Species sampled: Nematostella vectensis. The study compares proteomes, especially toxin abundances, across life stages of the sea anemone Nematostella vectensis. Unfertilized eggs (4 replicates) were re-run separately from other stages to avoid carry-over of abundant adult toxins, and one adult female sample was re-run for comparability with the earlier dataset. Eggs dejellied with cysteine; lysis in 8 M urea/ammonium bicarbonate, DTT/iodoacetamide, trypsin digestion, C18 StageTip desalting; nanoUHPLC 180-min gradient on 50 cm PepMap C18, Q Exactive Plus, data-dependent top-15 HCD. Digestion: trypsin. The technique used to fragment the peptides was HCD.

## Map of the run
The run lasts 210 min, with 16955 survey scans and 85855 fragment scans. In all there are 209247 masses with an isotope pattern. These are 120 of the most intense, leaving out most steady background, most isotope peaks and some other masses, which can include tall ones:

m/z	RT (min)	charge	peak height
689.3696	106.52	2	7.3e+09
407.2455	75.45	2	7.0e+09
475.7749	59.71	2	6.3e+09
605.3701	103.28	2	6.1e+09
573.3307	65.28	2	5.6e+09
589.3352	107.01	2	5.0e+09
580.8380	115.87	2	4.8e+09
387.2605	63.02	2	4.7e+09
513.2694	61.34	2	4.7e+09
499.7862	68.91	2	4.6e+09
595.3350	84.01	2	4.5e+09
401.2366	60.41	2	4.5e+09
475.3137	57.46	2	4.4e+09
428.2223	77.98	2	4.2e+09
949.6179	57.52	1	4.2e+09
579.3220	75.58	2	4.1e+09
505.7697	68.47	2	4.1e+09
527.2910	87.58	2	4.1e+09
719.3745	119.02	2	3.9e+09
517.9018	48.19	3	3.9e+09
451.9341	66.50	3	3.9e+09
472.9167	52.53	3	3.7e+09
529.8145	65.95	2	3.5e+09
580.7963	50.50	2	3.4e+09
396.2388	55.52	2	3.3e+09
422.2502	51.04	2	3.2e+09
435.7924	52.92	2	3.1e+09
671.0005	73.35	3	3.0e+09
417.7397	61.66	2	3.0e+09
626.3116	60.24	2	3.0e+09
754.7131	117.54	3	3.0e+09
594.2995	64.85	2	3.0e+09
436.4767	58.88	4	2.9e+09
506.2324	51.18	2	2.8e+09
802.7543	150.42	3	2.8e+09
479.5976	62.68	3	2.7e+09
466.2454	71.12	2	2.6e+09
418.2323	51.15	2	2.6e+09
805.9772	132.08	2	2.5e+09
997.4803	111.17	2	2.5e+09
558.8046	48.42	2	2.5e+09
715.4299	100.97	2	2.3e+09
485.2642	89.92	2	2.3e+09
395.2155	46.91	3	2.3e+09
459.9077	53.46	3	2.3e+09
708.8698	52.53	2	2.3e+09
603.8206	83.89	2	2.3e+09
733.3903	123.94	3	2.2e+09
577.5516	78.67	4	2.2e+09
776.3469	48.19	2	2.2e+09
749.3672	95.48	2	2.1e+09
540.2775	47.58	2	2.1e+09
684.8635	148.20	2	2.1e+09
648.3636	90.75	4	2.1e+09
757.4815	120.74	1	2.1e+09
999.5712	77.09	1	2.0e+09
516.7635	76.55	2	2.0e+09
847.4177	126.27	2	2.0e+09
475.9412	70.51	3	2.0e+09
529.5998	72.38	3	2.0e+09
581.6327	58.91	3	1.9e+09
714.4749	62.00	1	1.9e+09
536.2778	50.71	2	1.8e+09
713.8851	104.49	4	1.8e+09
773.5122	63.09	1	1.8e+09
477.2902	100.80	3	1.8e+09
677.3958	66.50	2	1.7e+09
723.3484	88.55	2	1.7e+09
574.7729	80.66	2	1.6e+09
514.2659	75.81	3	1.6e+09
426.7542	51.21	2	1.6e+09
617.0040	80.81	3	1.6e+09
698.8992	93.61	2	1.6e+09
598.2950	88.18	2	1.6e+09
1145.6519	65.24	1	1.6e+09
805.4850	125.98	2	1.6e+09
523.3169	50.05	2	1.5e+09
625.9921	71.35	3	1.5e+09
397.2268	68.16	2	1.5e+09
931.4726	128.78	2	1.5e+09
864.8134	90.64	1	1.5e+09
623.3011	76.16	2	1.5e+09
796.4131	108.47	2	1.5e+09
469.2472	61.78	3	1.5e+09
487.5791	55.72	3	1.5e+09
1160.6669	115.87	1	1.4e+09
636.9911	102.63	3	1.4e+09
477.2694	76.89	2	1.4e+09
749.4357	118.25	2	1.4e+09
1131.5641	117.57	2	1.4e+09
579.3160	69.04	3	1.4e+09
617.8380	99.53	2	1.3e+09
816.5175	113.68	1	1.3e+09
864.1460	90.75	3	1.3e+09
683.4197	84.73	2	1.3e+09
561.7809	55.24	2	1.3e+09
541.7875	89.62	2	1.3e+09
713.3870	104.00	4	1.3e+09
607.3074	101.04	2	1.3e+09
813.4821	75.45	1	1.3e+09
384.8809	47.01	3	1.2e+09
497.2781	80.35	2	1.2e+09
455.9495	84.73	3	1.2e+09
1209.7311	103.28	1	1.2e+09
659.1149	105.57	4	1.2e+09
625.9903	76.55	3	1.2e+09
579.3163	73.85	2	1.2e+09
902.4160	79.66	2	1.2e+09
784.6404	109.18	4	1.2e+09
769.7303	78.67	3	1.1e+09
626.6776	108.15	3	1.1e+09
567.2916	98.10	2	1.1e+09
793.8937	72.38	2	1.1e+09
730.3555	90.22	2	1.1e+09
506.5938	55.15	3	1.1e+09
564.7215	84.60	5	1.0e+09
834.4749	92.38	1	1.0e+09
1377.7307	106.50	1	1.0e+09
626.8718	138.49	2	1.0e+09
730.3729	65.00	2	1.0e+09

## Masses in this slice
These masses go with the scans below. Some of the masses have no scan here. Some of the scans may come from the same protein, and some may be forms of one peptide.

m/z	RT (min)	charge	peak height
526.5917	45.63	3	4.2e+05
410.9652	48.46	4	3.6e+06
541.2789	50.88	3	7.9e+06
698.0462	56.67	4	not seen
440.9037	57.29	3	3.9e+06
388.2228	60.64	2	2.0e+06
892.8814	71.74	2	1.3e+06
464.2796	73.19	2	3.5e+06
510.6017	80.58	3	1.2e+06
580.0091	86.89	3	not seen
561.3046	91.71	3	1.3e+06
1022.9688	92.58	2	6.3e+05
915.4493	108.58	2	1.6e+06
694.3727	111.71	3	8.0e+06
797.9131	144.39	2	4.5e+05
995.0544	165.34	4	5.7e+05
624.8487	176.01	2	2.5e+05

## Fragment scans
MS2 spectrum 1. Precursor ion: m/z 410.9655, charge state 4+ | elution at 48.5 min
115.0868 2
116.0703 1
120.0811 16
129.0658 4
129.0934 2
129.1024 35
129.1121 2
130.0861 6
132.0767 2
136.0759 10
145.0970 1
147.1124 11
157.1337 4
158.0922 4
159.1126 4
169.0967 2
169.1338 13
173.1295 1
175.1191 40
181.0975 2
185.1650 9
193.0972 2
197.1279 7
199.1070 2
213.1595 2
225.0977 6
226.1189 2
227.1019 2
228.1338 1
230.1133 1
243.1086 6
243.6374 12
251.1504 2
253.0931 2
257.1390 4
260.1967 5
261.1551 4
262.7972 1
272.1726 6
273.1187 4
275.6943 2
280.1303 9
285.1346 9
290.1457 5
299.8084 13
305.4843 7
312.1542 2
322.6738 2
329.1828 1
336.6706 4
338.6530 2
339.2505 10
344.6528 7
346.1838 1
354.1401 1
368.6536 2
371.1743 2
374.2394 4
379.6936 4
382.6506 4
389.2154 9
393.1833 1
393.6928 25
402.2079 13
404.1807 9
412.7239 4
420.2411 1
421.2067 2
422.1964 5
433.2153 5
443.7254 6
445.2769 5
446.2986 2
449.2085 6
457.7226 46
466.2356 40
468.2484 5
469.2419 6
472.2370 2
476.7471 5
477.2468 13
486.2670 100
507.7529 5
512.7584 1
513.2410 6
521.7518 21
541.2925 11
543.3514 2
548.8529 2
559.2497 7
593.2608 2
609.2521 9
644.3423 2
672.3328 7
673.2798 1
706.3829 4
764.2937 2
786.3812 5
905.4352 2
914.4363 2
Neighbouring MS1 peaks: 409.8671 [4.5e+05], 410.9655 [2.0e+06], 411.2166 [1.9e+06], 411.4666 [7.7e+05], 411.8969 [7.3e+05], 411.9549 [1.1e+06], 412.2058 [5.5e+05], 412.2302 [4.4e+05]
Best hit: HFHHLNQQIPVDR (0.99)
Source protein: Glycerol-3-phosphate dehydrogenase (NEMVEDRAFT_v1g246617, A7SPN7)
Fragment ions: y4 486.2670; b7++ 457.7226; y1 175.1191; b6++ 393.6928; b8++ 521.7518; immonium F 120.0811; int PV-CO 169.1338; y4++ 243.6374; b2 285.1346; y3 389.2154; b3-H2O 404.1807; b4++ 280.1303; int PV 197.1279; b4 559.2497; b5 672.3328; b7+++ 305.4843; b8-NH3++ 513.2410; y4-NH3 469.2419; int NQ 243.1086; b7-NH3++ 449.2085; b3 422.1964; y2 290.1457; b6 786.3812; y8-NH3++ 476.7471; y2-NH3 273.1187; a2 257.1390; y1-NH3 158.0922; b5++ 336.6706; int HL 251.1504; b7 914.4363; a5 644.3423; int PVD 312.1542; immonium R 129.1121; int LN 228.1338; b6+++ 262.7972

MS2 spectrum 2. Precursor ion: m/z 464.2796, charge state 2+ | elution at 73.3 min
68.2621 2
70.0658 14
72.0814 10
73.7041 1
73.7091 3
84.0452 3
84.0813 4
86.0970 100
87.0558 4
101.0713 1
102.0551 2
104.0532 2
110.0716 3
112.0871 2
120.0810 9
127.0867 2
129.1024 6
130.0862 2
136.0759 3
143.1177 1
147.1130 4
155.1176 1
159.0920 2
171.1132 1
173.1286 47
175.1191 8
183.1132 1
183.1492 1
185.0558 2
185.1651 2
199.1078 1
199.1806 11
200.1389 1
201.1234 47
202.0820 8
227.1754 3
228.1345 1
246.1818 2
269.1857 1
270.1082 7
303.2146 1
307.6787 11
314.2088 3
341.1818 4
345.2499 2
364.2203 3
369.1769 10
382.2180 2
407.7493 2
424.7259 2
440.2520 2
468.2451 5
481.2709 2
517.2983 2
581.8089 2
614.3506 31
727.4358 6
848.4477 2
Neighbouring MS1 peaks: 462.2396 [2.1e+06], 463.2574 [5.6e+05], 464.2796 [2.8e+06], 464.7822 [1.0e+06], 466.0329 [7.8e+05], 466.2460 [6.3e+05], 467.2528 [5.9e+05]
Best hit: SLLPGDVVK (0.99)
Source protein: UBC core domain-containing protein (NEMVEDRAFT_v1g198482, A7RKM3)
Fragment ions: immonium L/I 86.0970; a2 173.1286; b2 201.1234; y6 614.3506; immonium P 70.0658; y6++ 307.6787; int LL-CO 199.1806; int PGDV 369.1769; immonium V 72.0814; int PGD 270.1082; y1-H2O 129.1024; y7 727.4358; int PGDVV 468.2451; y1 147.1130; immonium K-NH3 84.0813; y7++ 364.2203; int LL 227.1754; b3 314.2088; y3 345.2499; y2 246.1818; y5 517.2983; y1-NH3 130.0862; b2-H2O 183.1132

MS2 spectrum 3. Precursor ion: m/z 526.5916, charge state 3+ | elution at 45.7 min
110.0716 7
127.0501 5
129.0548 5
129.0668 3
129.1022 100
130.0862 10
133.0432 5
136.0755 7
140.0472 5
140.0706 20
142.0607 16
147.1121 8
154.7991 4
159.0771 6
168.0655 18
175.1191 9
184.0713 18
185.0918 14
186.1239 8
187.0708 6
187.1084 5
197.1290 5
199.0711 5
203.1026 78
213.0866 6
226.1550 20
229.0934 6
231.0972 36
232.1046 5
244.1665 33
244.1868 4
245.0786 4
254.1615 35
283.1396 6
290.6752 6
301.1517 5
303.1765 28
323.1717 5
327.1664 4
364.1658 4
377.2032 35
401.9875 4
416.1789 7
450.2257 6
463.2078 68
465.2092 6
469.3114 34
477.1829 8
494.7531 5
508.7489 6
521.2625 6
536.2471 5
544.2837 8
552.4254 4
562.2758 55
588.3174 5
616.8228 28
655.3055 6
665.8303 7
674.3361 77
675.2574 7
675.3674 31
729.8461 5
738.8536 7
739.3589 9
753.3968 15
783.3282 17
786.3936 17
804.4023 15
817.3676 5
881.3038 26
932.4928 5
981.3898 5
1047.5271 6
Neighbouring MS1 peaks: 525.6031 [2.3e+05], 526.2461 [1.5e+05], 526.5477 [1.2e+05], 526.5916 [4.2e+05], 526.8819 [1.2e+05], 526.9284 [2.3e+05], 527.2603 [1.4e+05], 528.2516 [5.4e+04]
Best hit: TEDGKDKEIVC(+57.02)GAR (0.99)
Source protein: Glycerol-3-phosphate dehydrogenase (NEMVEDRAFT_v1g246617, A7SPN7)
Fragment ions: a2 203.1026; y12++ 674.3361; y4 463.2078; y5 562.2758; b2 231.0972; y6 675.3674; y3 303.1765; y11++ 616.8228; y7-H2O 786.3936; y7 804.4023; y1 175.1191; y13++ 13C 739.3589; int GK 186.1239; y13++ 738.8536; int DGKD 416.1789; y12-NH3++ 665.8303; b2-H2O 213.0866; b9++ 508.7489; y9 1047.5271; int DGK 301.1517; immonium C(cam) 133.0432; y13-H2O++ 729.8461; y10++ 588.3174; y4++ 232.1046; y8 932.4928; int ED 245.0786; int GA 129.0668

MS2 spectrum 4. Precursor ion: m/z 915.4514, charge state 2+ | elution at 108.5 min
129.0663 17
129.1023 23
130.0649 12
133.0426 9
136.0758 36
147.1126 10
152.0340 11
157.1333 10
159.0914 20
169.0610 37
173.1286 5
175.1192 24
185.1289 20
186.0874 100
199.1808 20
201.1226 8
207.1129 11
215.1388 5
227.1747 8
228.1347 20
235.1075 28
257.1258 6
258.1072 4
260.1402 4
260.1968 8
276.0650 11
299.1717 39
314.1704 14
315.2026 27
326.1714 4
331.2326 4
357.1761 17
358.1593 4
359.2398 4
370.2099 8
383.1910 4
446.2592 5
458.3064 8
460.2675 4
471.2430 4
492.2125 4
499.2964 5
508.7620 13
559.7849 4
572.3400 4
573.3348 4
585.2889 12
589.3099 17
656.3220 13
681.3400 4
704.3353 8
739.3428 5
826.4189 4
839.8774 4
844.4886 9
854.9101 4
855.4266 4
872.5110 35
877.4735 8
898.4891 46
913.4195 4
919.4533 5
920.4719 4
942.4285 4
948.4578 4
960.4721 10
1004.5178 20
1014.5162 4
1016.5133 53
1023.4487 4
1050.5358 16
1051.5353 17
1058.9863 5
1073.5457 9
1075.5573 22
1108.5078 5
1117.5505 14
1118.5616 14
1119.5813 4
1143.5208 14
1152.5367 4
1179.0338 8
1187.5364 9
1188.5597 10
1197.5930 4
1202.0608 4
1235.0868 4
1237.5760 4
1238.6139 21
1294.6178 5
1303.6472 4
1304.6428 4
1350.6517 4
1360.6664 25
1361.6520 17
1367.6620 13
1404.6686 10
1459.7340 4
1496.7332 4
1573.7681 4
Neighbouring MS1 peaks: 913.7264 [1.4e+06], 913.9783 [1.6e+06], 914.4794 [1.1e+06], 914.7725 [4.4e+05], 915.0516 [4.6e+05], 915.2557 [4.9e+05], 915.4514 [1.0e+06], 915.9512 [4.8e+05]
Best hit: YAVQEYAC(+57.02)TAVDVLAR as its M+1 isotope (0.99)
Source protein: Glycerol-3-phosphate dehydrogenase (NEMVEDRAFT_v1g246617, A7SPN7)
Fragment ions: immonium Y 136.0758; b2 235.1075; y1 175.1192; y10 1075.5573; y11 1238.6139; y9 1004.5178; y12 1367.6620; a2 207.1129; immonium C(cam) 133.0426; y8 844.4886; y4 458.3064; y5 573.3348; y3 359.2398

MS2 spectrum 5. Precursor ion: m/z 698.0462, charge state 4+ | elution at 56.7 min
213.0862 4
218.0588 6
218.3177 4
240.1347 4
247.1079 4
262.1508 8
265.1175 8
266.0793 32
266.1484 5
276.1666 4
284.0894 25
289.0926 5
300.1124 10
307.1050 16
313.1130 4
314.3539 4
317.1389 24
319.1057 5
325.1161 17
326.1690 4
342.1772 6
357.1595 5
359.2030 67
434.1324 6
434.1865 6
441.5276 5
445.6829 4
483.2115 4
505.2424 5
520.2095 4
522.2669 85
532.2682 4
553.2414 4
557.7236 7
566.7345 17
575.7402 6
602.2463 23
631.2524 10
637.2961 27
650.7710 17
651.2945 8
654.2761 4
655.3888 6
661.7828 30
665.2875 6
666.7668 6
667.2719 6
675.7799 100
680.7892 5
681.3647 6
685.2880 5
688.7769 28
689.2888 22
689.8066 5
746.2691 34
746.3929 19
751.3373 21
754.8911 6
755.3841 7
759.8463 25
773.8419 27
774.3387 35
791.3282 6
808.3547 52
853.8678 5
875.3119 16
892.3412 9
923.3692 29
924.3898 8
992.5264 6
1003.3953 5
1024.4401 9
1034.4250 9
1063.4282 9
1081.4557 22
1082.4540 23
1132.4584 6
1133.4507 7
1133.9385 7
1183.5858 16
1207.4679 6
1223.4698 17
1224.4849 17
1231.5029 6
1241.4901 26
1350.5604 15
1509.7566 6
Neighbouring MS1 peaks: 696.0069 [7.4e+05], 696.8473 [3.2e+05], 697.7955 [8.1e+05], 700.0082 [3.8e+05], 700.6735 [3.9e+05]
Best hit: C(+57.02)RPC(+57.02)GDEKEAFPVC(+57.02)GTDGNDYPSR as its M+2 isotope (0.99)
Source protein: Uncharacterized protein (NEMVEDRAFT_v1g196524, A7RFR0)
Fragment ions: b11++ 675.7799; y4 522.2669; y3 359.2030; y7 808.3547; b13++ 13C 774.3387; b6 746.2691; y12-H2O++ 661.7828; y8 923.3692; y5 637.2961; b13++ 773.8419; y11 1241.4901; b2 317.1389; b10++ 602.2463; y10 13C 1082.4540; y10 1081.4557; y6 751.3373; b9++ 566.7345; y11-H2O 1223.4698; b7 875.3119; b11 1350.5604; b2-NH3 300.1124; b5 631.2524; y9 1024.4401; y10-H2O 1063.4282; b16-NH3++ 924.3898; y2 262.1508; b9-H2O++ 557.7236; b20++ 1133.4507; b11-NH3++ 667.2719; int C(+57.02)G 218.0588; b11-H2O++ 666.7668; y7-NH3 791.3282; y3-NH3 342.1772; b9 1132.4584; int C(+57.02)GTD 434.1324; int PVC(+57.02) 357.1595; b14++ 853.8678; b8 1003.3953; int C(+57.02)GT 319.1057; y4-NH3 505.2424; b12+++ 483.2115

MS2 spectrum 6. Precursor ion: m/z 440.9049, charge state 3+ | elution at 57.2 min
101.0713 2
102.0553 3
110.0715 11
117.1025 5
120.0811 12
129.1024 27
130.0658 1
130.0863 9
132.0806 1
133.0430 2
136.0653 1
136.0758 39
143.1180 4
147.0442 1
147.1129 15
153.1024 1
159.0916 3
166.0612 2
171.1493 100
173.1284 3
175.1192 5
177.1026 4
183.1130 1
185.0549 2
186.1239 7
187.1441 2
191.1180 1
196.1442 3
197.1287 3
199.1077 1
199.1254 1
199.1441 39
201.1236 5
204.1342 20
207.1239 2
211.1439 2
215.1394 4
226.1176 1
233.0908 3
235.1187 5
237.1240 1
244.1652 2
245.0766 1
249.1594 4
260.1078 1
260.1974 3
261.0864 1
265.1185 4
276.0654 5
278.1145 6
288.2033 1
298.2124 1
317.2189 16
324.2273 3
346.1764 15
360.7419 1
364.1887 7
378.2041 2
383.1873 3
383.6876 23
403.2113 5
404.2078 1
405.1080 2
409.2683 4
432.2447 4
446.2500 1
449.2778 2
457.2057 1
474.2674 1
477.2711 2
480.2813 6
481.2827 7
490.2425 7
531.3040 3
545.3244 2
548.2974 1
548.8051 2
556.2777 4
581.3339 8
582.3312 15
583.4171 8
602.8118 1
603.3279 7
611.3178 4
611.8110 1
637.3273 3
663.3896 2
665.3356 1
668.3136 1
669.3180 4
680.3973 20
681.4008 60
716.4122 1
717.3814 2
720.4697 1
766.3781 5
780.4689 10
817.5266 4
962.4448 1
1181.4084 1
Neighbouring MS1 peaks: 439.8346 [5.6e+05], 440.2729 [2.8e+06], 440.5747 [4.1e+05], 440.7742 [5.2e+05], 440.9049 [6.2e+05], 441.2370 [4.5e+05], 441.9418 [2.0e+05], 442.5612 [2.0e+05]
Best hit: VC(+57.02)DEPHPLLIK (0.90)
Source protein: Replication factor C subunit 2 (NEMVEDRAFT_v1g209082, A7SA25)
Fragment ions: y1-H2O 129.1024; y1 147.1129; immonium H 110.0715; y1-NH3 130.0863; y5 583.4171; y10++ 611.3178; y7++ 409.2683; y7 817.5266; immonium E 102.0553; y2 260.1974; y9++ 531.3040; y3++ 187.1441; immonium C(cam) 133.0430; y6++ 360.7419; b2 260.1078; y6 720.4697
Further peaks fit a co-eluting peptide: VVVTYIGK [z=2] - b2 199.1441; y2 204.1342; b3 298.2124; y3 317.2189; y4 480.2813; y6 680.3973

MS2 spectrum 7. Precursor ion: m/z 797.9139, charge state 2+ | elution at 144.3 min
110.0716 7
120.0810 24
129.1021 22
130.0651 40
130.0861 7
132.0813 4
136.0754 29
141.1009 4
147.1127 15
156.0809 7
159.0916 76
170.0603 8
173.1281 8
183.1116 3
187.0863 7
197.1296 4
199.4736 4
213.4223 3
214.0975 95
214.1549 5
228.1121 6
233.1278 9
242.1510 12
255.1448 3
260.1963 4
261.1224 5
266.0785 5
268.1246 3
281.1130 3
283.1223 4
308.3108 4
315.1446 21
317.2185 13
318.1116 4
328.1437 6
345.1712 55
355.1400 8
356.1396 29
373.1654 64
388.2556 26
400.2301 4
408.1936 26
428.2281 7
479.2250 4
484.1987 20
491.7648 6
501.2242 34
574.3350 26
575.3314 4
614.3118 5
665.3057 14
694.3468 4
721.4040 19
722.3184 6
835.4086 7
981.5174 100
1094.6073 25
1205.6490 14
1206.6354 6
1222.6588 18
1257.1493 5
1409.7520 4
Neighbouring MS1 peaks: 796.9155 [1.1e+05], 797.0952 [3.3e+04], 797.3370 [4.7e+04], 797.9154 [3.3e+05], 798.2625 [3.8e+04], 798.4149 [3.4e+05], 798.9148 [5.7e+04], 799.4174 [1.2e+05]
Best hit: WWQLPYFWAGIK (0.99)
Source protein: Glycerol-3-phosphate dehydrogenase (NEMVEDRAFT_v1g246617, A7SPN7)
Fragment ions: y8 981.5174; immonium W 159.0916; b2 373.1654; a2 345.1712; b3 501.2242; immonium Y 136.0754; int PYF 408.1936; y4 388.2556; y5 574.3350; y9 1094.6073; immonium F 120.0810; y1-H2O 129.1021; int WQ 315.1446; b3-NH3 484.1987; y6 721.4040; y10 1222.6588; y1 147.1127; int PYFWA 665.3057; y3 317.2185; int QL 242.1510; int PY-CO 233.1278; int WQL 428.2281; y1-NH3 130.0861; b4 614.3118; int QL-CO 214.1549; int PY 261.1224; y2 260.1963

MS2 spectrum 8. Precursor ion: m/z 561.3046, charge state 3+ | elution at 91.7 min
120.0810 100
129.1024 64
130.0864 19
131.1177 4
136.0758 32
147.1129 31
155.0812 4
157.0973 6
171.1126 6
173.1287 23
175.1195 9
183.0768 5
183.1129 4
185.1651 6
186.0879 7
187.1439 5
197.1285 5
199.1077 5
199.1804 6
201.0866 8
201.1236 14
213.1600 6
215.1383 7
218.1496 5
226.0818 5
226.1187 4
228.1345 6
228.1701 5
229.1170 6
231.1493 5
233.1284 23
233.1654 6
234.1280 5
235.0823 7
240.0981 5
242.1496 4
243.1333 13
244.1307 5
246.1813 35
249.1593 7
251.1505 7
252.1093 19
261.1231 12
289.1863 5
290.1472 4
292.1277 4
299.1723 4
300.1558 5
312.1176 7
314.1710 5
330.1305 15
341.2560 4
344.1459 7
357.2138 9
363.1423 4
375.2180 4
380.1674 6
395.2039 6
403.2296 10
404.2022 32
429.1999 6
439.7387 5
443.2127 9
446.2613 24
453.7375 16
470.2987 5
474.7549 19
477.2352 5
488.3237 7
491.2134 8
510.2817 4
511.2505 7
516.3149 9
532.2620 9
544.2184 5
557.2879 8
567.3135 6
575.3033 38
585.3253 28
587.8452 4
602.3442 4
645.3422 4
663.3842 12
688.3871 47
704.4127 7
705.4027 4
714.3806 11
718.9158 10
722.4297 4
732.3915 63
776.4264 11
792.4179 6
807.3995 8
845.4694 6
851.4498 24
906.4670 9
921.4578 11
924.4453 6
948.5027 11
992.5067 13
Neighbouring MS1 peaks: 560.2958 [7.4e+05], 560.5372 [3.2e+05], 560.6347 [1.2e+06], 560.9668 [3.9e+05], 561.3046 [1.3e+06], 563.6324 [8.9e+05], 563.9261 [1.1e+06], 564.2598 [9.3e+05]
Best hit: KLVEDFPYIEAEVK as its M+2 isotope (0.99)
Source protein: Glycerol-3-phosphate dehydrogenase (NEMVEDRAFT_v1g246617, A7SPN7)
Fragment ions: immonium F 120.0810; y1-H2O 129.1024; b6 732.3915; y6 688.3871; y5 575.3033; y2 246.1813; immonium Y 136.0758; y1 147.1129; b5 585.3253; y7 851.4498; y4 446.2613; int PY-CO 233.1284; y1-NH3 130.0864; y8++ 474.7549; int EAE 330.1305; int VE-CO 201.1236; b8 992.5067; int IE 243.1333; int PY 261.1231; b6-H2O 714.3806; y8 948.5027; y3-H2O 357.2138; int IEAE 443.2127; int EA 201.0866; int VEDF 491.2134; y5-H2O 557.2879; int IE-CO 215.1383; int VED 344.1459; int EAE-H2O 312.1176; int VE 229.1170; int EAEV 429.1999; int LV 213.1600; b5-H2O 567.3135; int LV-CO 185.1651; int AEV 300.1558; int EA-H2O 183.0768; b4 470.2987; int YIEA 477.2352; int IEA 314.1710; y2-H2O 228.1701; b3 341.2560

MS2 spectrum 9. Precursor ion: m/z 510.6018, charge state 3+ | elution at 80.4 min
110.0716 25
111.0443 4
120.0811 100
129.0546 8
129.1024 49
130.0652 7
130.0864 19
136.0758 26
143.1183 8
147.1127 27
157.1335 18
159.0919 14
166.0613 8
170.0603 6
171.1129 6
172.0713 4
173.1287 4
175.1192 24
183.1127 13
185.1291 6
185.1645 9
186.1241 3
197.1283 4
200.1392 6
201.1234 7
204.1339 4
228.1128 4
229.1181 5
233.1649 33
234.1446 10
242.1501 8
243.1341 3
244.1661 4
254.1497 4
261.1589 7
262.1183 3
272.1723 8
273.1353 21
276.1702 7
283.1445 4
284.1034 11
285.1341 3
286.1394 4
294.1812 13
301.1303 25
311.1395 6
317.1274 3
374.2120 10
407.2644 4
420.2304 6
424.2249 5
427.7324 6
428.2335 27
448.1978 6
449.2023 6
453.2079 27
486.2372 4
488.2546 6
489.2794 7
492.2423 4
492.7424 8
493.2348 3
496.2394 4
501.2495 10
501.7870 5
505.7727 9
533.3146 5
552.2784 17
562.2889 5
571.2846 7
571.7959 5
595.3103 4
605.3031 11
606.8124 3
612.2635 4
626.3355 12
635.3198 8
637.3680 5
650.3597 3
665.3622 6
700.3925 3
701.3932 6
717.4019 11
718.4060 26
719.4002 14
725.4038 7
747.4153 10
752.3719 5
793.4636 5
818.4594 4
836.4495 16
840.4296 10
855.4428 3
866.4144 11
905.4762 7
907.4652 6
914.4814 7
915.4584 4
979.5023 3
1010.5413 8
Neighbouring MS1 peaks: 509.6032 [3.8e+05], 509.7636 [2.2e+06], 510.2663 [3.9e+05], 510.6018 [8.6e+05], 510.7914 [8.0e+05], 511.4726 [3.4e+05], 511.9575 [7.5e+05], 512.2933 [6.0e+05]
Best hit: FLGAMGLDVHTNVR (0.99)
Source protein: Glycerol-3-phosphate dehydrogenase (NEMVEDRAFT_v1g246617, A7SPN7)
Fragment ions: immonium F 120.0811; a2 233.1649; int DVHT 453.2079; immonium H 110.0716; y1 175.1192; y5 626.3355; y7 840.4296; y9++ 505.7727; int LGA 242.1501; y12++ 635.3198; y9 1010.5413; y4 489.2794; y10++ 571.2846; y6 725.4038; b2 261.1589; y10-H2O++ 562.2889; b11++ 571.7959; int GLD 286.1394; y11++ 606.8124; int GAMG 317.1274

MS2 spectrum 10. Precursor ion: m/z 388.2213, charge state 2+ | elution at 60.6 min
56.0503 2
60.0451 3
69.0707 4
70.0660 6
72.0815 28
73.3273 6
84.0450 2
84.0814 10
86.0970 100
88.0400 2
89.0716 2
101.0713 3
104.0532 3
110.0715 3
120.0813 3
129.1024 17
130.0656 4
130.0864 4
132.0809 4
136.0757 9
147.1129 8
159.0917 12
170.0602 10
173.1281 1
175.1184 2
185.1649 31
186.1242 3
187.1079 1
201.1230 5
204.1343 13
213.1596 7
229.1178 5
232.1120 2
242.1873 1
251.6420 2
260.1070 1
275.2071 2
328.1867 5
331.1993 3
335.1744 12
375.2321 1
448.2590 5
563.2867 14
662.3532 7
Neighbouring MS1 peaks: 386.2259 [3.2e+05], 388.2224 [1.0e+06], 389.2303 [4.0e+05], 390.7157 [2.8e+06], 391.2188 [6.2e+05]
Best hit: IVDIMGK (0.99)
Source protein: Glycerol-3-phosphate dehydrogenase (NEMVEDRAFT_v1g246617, A7SPN7)
Fragment ions: immonium L/I 86.0970; a2 185.1649; immonium V 72.0815; y1-H2O 129.1024; y5 563.2867; y2 204.1343; y3 335.1744; immonium K-NH3 84.0814; y1 147.1129; y6 662.3532; b2 213.1596; y4 448.2590; int DI-CO 201.1230; int DI 229.1178; b3 328.1867; y1-NH3 130.0864; immonium M 104.0532; y2-H2O 186.1242; immonium D 88.0400; y2-NH3 187.1079

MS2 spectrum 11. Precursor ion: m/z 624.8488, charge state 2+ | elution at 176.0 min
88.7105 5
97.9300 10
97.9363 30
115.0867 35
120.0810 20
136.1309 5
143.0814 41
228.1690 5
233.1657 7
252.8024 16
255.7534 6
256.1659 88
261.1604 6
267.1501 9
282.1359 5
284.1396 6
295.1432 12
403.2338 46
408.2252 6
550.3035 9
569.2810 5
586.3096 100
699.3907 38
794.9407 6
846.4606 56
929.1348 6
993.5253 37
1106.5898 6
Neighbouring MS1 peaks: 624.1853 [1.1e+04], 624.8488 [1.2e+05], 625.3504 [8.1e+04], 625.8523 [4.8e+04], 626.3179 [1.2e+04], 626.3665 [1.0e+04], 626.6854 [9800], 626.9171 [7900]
Best hit: (+43.01)-VIFFLPWAGR (0.90)
Source protein: Glycerol-3-phosphate dehydrogenase (NEMVEDRAFT_v1g246617, A7SPN7)
Fragment ions: y5 586.3096; b2 256.1659; y7 846.4606; b3 403.2338; b1 143.0814; y6 699.3907; y8 993.5253; a1 115.0867; immonium F 120.0810; int FF 295.1432; b4 550.3035; int FF-CO 267.1501; int IF-CO 233.1657; int IF 261.1604; int PW 284.1396; int IFF 408.2252; y5-NH3 569.2810; a2 228.1690

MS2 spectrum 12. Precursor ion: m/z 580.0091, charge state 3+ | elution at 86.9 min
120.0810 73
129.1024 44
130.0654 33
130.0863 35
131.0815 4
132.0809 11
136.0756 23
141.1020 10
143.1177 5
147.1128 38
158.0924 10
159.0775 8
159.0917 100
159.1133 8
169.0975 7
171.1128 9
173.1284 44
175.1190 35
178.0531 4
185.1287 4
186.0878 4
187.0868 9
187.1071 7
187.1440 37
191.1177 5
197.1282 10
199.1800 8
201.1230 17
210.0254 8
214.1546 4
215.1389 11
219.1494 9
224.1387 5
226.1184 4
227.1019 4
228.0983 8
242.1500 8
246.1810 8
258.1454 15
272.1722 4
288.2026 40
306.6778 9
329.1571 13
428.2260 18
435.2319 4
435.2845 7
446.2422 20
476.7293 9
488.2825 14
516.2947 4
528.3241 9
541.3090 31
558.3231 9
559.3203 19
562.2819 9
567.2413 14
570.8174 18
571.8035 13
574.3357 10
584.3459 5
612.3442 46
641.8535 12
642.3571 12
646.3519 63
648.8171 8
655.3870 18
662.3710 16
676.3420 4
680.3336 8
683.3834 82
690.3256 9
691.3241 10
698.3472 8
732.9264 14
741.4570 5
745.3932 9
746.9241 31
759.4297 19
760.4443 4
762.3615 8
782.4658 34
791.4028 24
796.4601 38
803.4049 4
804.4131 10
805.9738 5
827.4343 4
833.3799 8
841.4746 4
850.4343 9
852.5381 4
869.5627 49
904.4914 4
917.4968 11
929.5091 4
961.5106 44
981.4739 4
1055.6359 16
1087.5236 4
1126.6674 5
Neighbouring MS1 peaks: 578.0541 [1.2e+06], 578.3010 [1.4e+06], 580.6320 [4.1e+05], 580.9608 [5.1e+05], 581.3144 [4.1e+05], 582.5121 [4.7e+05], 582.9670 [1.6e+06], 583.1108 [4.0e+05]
Best hit: RGDVLAAWSGIRPLVK (0.99)
Source protein: Glycerol-3-phosphate dehydrogenase (NEMVEDRAFT_v1g246617, A7SPN7)
Fragment ions: immonium W 159.0917; b7 683.3834; y8 869.5627; b6 612.3442; y1-H2O 129.1024; b15++ 796.4601; y1 147.1128; y1-NH3 130.0863; b5 541.3090; b14++ 746.9241; a7 655.3870; b4 428.2260; y9 1055.6359; int SGI 258.1454; b3 329.1571; b12++ 13C 642.3571; b12++ 641.8535; precursor-NH3+++ 574.3357; y9++ 528.3241; b6++ 306.6778; y2 246.1810; y8++ 435.2845; y10 1126.6674; y8-NH3 852.5381; b8++ 435.2319

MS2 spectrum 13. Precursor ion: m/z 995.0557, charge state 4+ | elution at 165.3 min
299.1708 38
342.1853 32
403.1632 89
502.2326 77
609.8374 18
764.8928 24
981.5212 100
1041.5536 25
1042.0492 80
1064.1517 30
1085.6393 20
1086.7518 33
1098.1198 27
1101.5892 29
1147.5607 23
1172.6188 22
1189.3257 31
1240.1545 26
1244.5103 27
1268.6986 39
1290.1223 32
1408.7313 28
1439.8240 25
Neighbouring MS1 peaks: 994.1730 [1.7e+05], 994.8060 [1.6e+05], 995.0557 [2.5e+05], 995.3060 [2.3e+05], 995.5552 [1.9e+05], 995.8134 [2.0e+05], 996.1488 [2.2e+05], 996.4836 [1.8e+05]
Best hit: ANLLNIAPHLATPLPIMLPVYKWWQLPYFWAGIK as its M+2 isotope (0.60)
Source protein: Glycerol-3-phosphate dehydrogenase (NEMVEDRAFT_v1g246617, A7SPN7), if the peptide is right
Fragment ions: y8 981.5212; y16++ 13C 1042.0492; y20++ 1268.6986; b3 299.1708; int PIM 342.1853; y11 1408.7313; y16++ 1041.5536; b14 1439.8240

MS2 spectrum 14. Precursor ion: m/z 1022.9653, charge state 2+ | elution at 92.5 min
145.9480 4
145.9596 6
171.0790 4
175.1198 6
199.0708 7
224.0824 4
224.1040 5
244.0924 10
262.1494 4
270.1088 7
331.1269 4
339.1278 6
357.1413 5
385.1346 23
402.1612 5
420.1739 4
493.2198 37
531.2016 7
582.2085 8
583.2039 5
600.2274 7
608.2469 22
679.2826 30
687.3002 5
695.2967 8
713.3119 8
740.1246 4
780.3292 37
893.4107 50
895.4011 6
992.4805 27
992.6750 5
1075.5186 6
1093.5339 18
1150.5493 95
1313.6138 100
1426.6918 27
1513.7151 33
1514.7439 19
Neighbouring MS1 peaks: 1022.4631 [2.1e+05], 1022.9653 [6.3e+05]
Best hit: ESADQSLYGTVLTADC(+57.02)ASR as its M+1 isotope (0.99)
Source protein: UBC core domain-containing protein (NEMVEDRAFT_v1g198482, A7RKM3)
Fragment ions: y12 1313.6138; y11 1150.5493; y8 893.4107; y4 493.2198; y7 780.3292; y14 1513.7151; y6 679.2826; y13 1426.6918; y9 992.4805; b4-H2O 385.1346; y5 608.2469; y10 1093.5339; int DQ 244.0924; b7-H2O 713.3119; b2-H2O 199.0708; b5 531.2016; b3-H2O 270.1088; b6-H2O 600.2274; y1 175.1198; y10-H2O 1075.5186; int SADQ 402.1612; y2 262.1494; int DQS 331.1269

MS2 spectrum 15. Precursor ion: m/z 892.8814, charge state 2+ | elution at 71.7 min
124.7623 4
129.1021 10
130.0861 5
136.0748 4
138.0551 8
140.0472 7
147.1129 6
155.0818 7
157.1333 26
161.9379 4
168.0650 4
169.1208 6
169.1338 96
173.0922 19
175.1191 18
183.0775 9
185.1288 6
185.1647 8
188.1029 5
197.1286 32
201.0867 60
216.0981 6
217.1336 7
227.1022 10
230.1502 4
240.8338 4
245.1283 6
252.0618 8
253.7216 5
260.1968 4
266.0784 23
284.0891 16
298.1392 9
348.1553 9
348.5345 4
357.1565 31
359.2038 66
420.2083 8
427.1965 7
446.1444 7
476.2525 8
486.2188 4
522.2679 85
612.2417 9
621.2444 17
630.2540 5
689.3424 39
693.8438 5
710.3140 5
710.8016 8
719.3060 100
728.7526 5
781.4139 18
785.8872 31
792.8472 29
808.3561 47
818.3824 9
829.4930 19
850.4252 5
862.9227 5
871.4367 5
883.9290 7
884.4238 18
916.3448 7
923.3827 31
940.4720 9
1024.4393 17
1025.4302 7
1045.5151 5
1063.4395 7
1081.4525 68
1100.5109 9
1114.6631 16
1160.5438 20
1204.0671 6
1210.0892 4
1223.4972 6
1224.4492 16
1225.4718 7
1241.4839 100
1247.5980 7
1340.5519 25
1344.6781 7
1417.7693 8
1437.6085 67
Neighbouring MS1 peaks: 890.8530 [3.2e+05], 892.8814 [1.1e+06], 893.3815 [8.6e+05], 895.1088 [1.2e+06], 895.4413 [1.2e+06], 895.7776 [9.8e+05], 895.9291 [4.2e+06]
Best hit: EAFPVC(+57.02)GTDGNDYPSR (0.99)
Source protein: Uncharacterized protein (NEMVEDRAFT_v1g196524, A7RFR0)
Fragment ions: y13++ 719.3060; y11 1241.4839; int PV-CO 169.1338; y4 522.2679; y10 1081.4525; y13 1437.6085; y3 359.2038; b2 201.0867; y7 808.3561; int PV 197.1286; int PVC(+57.02) 357.1565; y8 923.3827; y14++ 792.8472; y12 1340.5519; a2 173.0922; y1 175.1191; y9 1024.4393; y11++ 621.2444; y11-NH3 1224.4492; b2-H2O 183.0775; y11-H2O++ 612.2417; b3 348.1553; int FP-CO 217.1336; y10-H2O 1063.4395; b4-H2O 427.1965; int FP 245.1283; int PVC(+57.02)GTD 630.2540; immonium Y 136.0748

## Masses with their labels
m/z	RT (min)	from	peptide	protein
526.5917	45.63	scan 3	TEDGKDKEIVC(+57.02)GAR	Glycerol-3-phosphate dehydrogenase (A7SPN7)
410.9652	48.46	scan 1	HFHHLNQQIPVDR	Glycerol-3-phosphate dehydrogenase (A7SPN7)
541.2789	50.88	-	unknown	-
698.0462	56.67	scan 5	C(+57.02)RPC(+57.02)GDEKEAFPVC(+57.02)GTDGNDYPSR as its M+2 isotope	Uncharacterized protein (A7RFR0)
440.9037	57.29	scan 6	VC(+57.02)DEPHPLLIK	Replication factor C subunit 2 (A7SA25)
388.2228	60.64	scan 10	IVDIMGK	Glycerol-3-phosphate dehydrogenase (A7SPN7)
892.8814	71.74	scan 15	EAFPVC(+57.02)GTDGNDYPSR	Uncharacterized protein (A7RFR0)
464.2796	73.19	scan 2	SLLPGDVVK	UBC core domain-containing protein (A7RKM3)
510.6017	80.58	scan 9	FLGAMGLDVHTNVR	Glycerol-3-phosphate dehydrogenase (A7SPN7)
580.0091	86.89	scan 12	RGDVLAAWSGIRPLVK	Glycerol-3-phosphate dehydrogenase (A7SPN7)
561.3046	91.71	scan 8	KLVEDFPYIEAEVK as its M+2 isotope	Glycerol-3-phosphate dehydrogenase (A7SPN7)
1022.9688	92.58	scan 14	ESADQSLYGTVLTADC(+57.02)ASR as its M+1 isotope	UBC core domain-containing protein (A7RKM3)
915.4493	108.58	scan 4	YAVQEYAC(+57.02)TAVDVLAR as its M+1 isotope	Glycerol-3-phosphate dehydrogenase (A7SPN7)
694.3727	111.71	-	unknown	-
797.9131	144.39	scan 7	WWQLPYFWAGIK	Glycerol-3-phosphate dehydrogenase (A7SPN7)
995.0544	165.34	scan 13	ANLLNIAPHLATPLPIMLPVYKWWQLPYFWAGIK as its M+2 isotope (uncertain)	Glycerol-3-phosphate dehydrogenase (A7SPN7), if the peptide is right
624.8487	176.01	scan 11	(+43.01)-VIFFLPWAGR	Glycerol-3-phosphate dehydrogenase (A7SPN7)

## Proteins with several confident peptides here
- Scans 1, 3, 4, 7, 8, 9, 10, 11 and 12: 9 peptides of Glycerol-3-phosphate dehydrogenase (NEMVEDRAFT_v1g246617, A7SPN7). These scans cover residues 121-132, 213-226, 297-306, 348-363, 483-512, 531-537, 556-569 and 663-675 of its 680 residues. Scan 13 may belong here too.
- Scans 2 and 14: 2 peptides of UBC core domain-containing protein (NEMVEDRAFT_v1g198482, A7RKM3). These scans cover residues 72-80 and 522-540 of its 1038 residues.
- Scans 5 and 15: 2 peptides of Uncharacterized protein (NEMVEDRAFT_v1g196524, A7RFR0). These scans cover residues 71-94 of its 381 residues.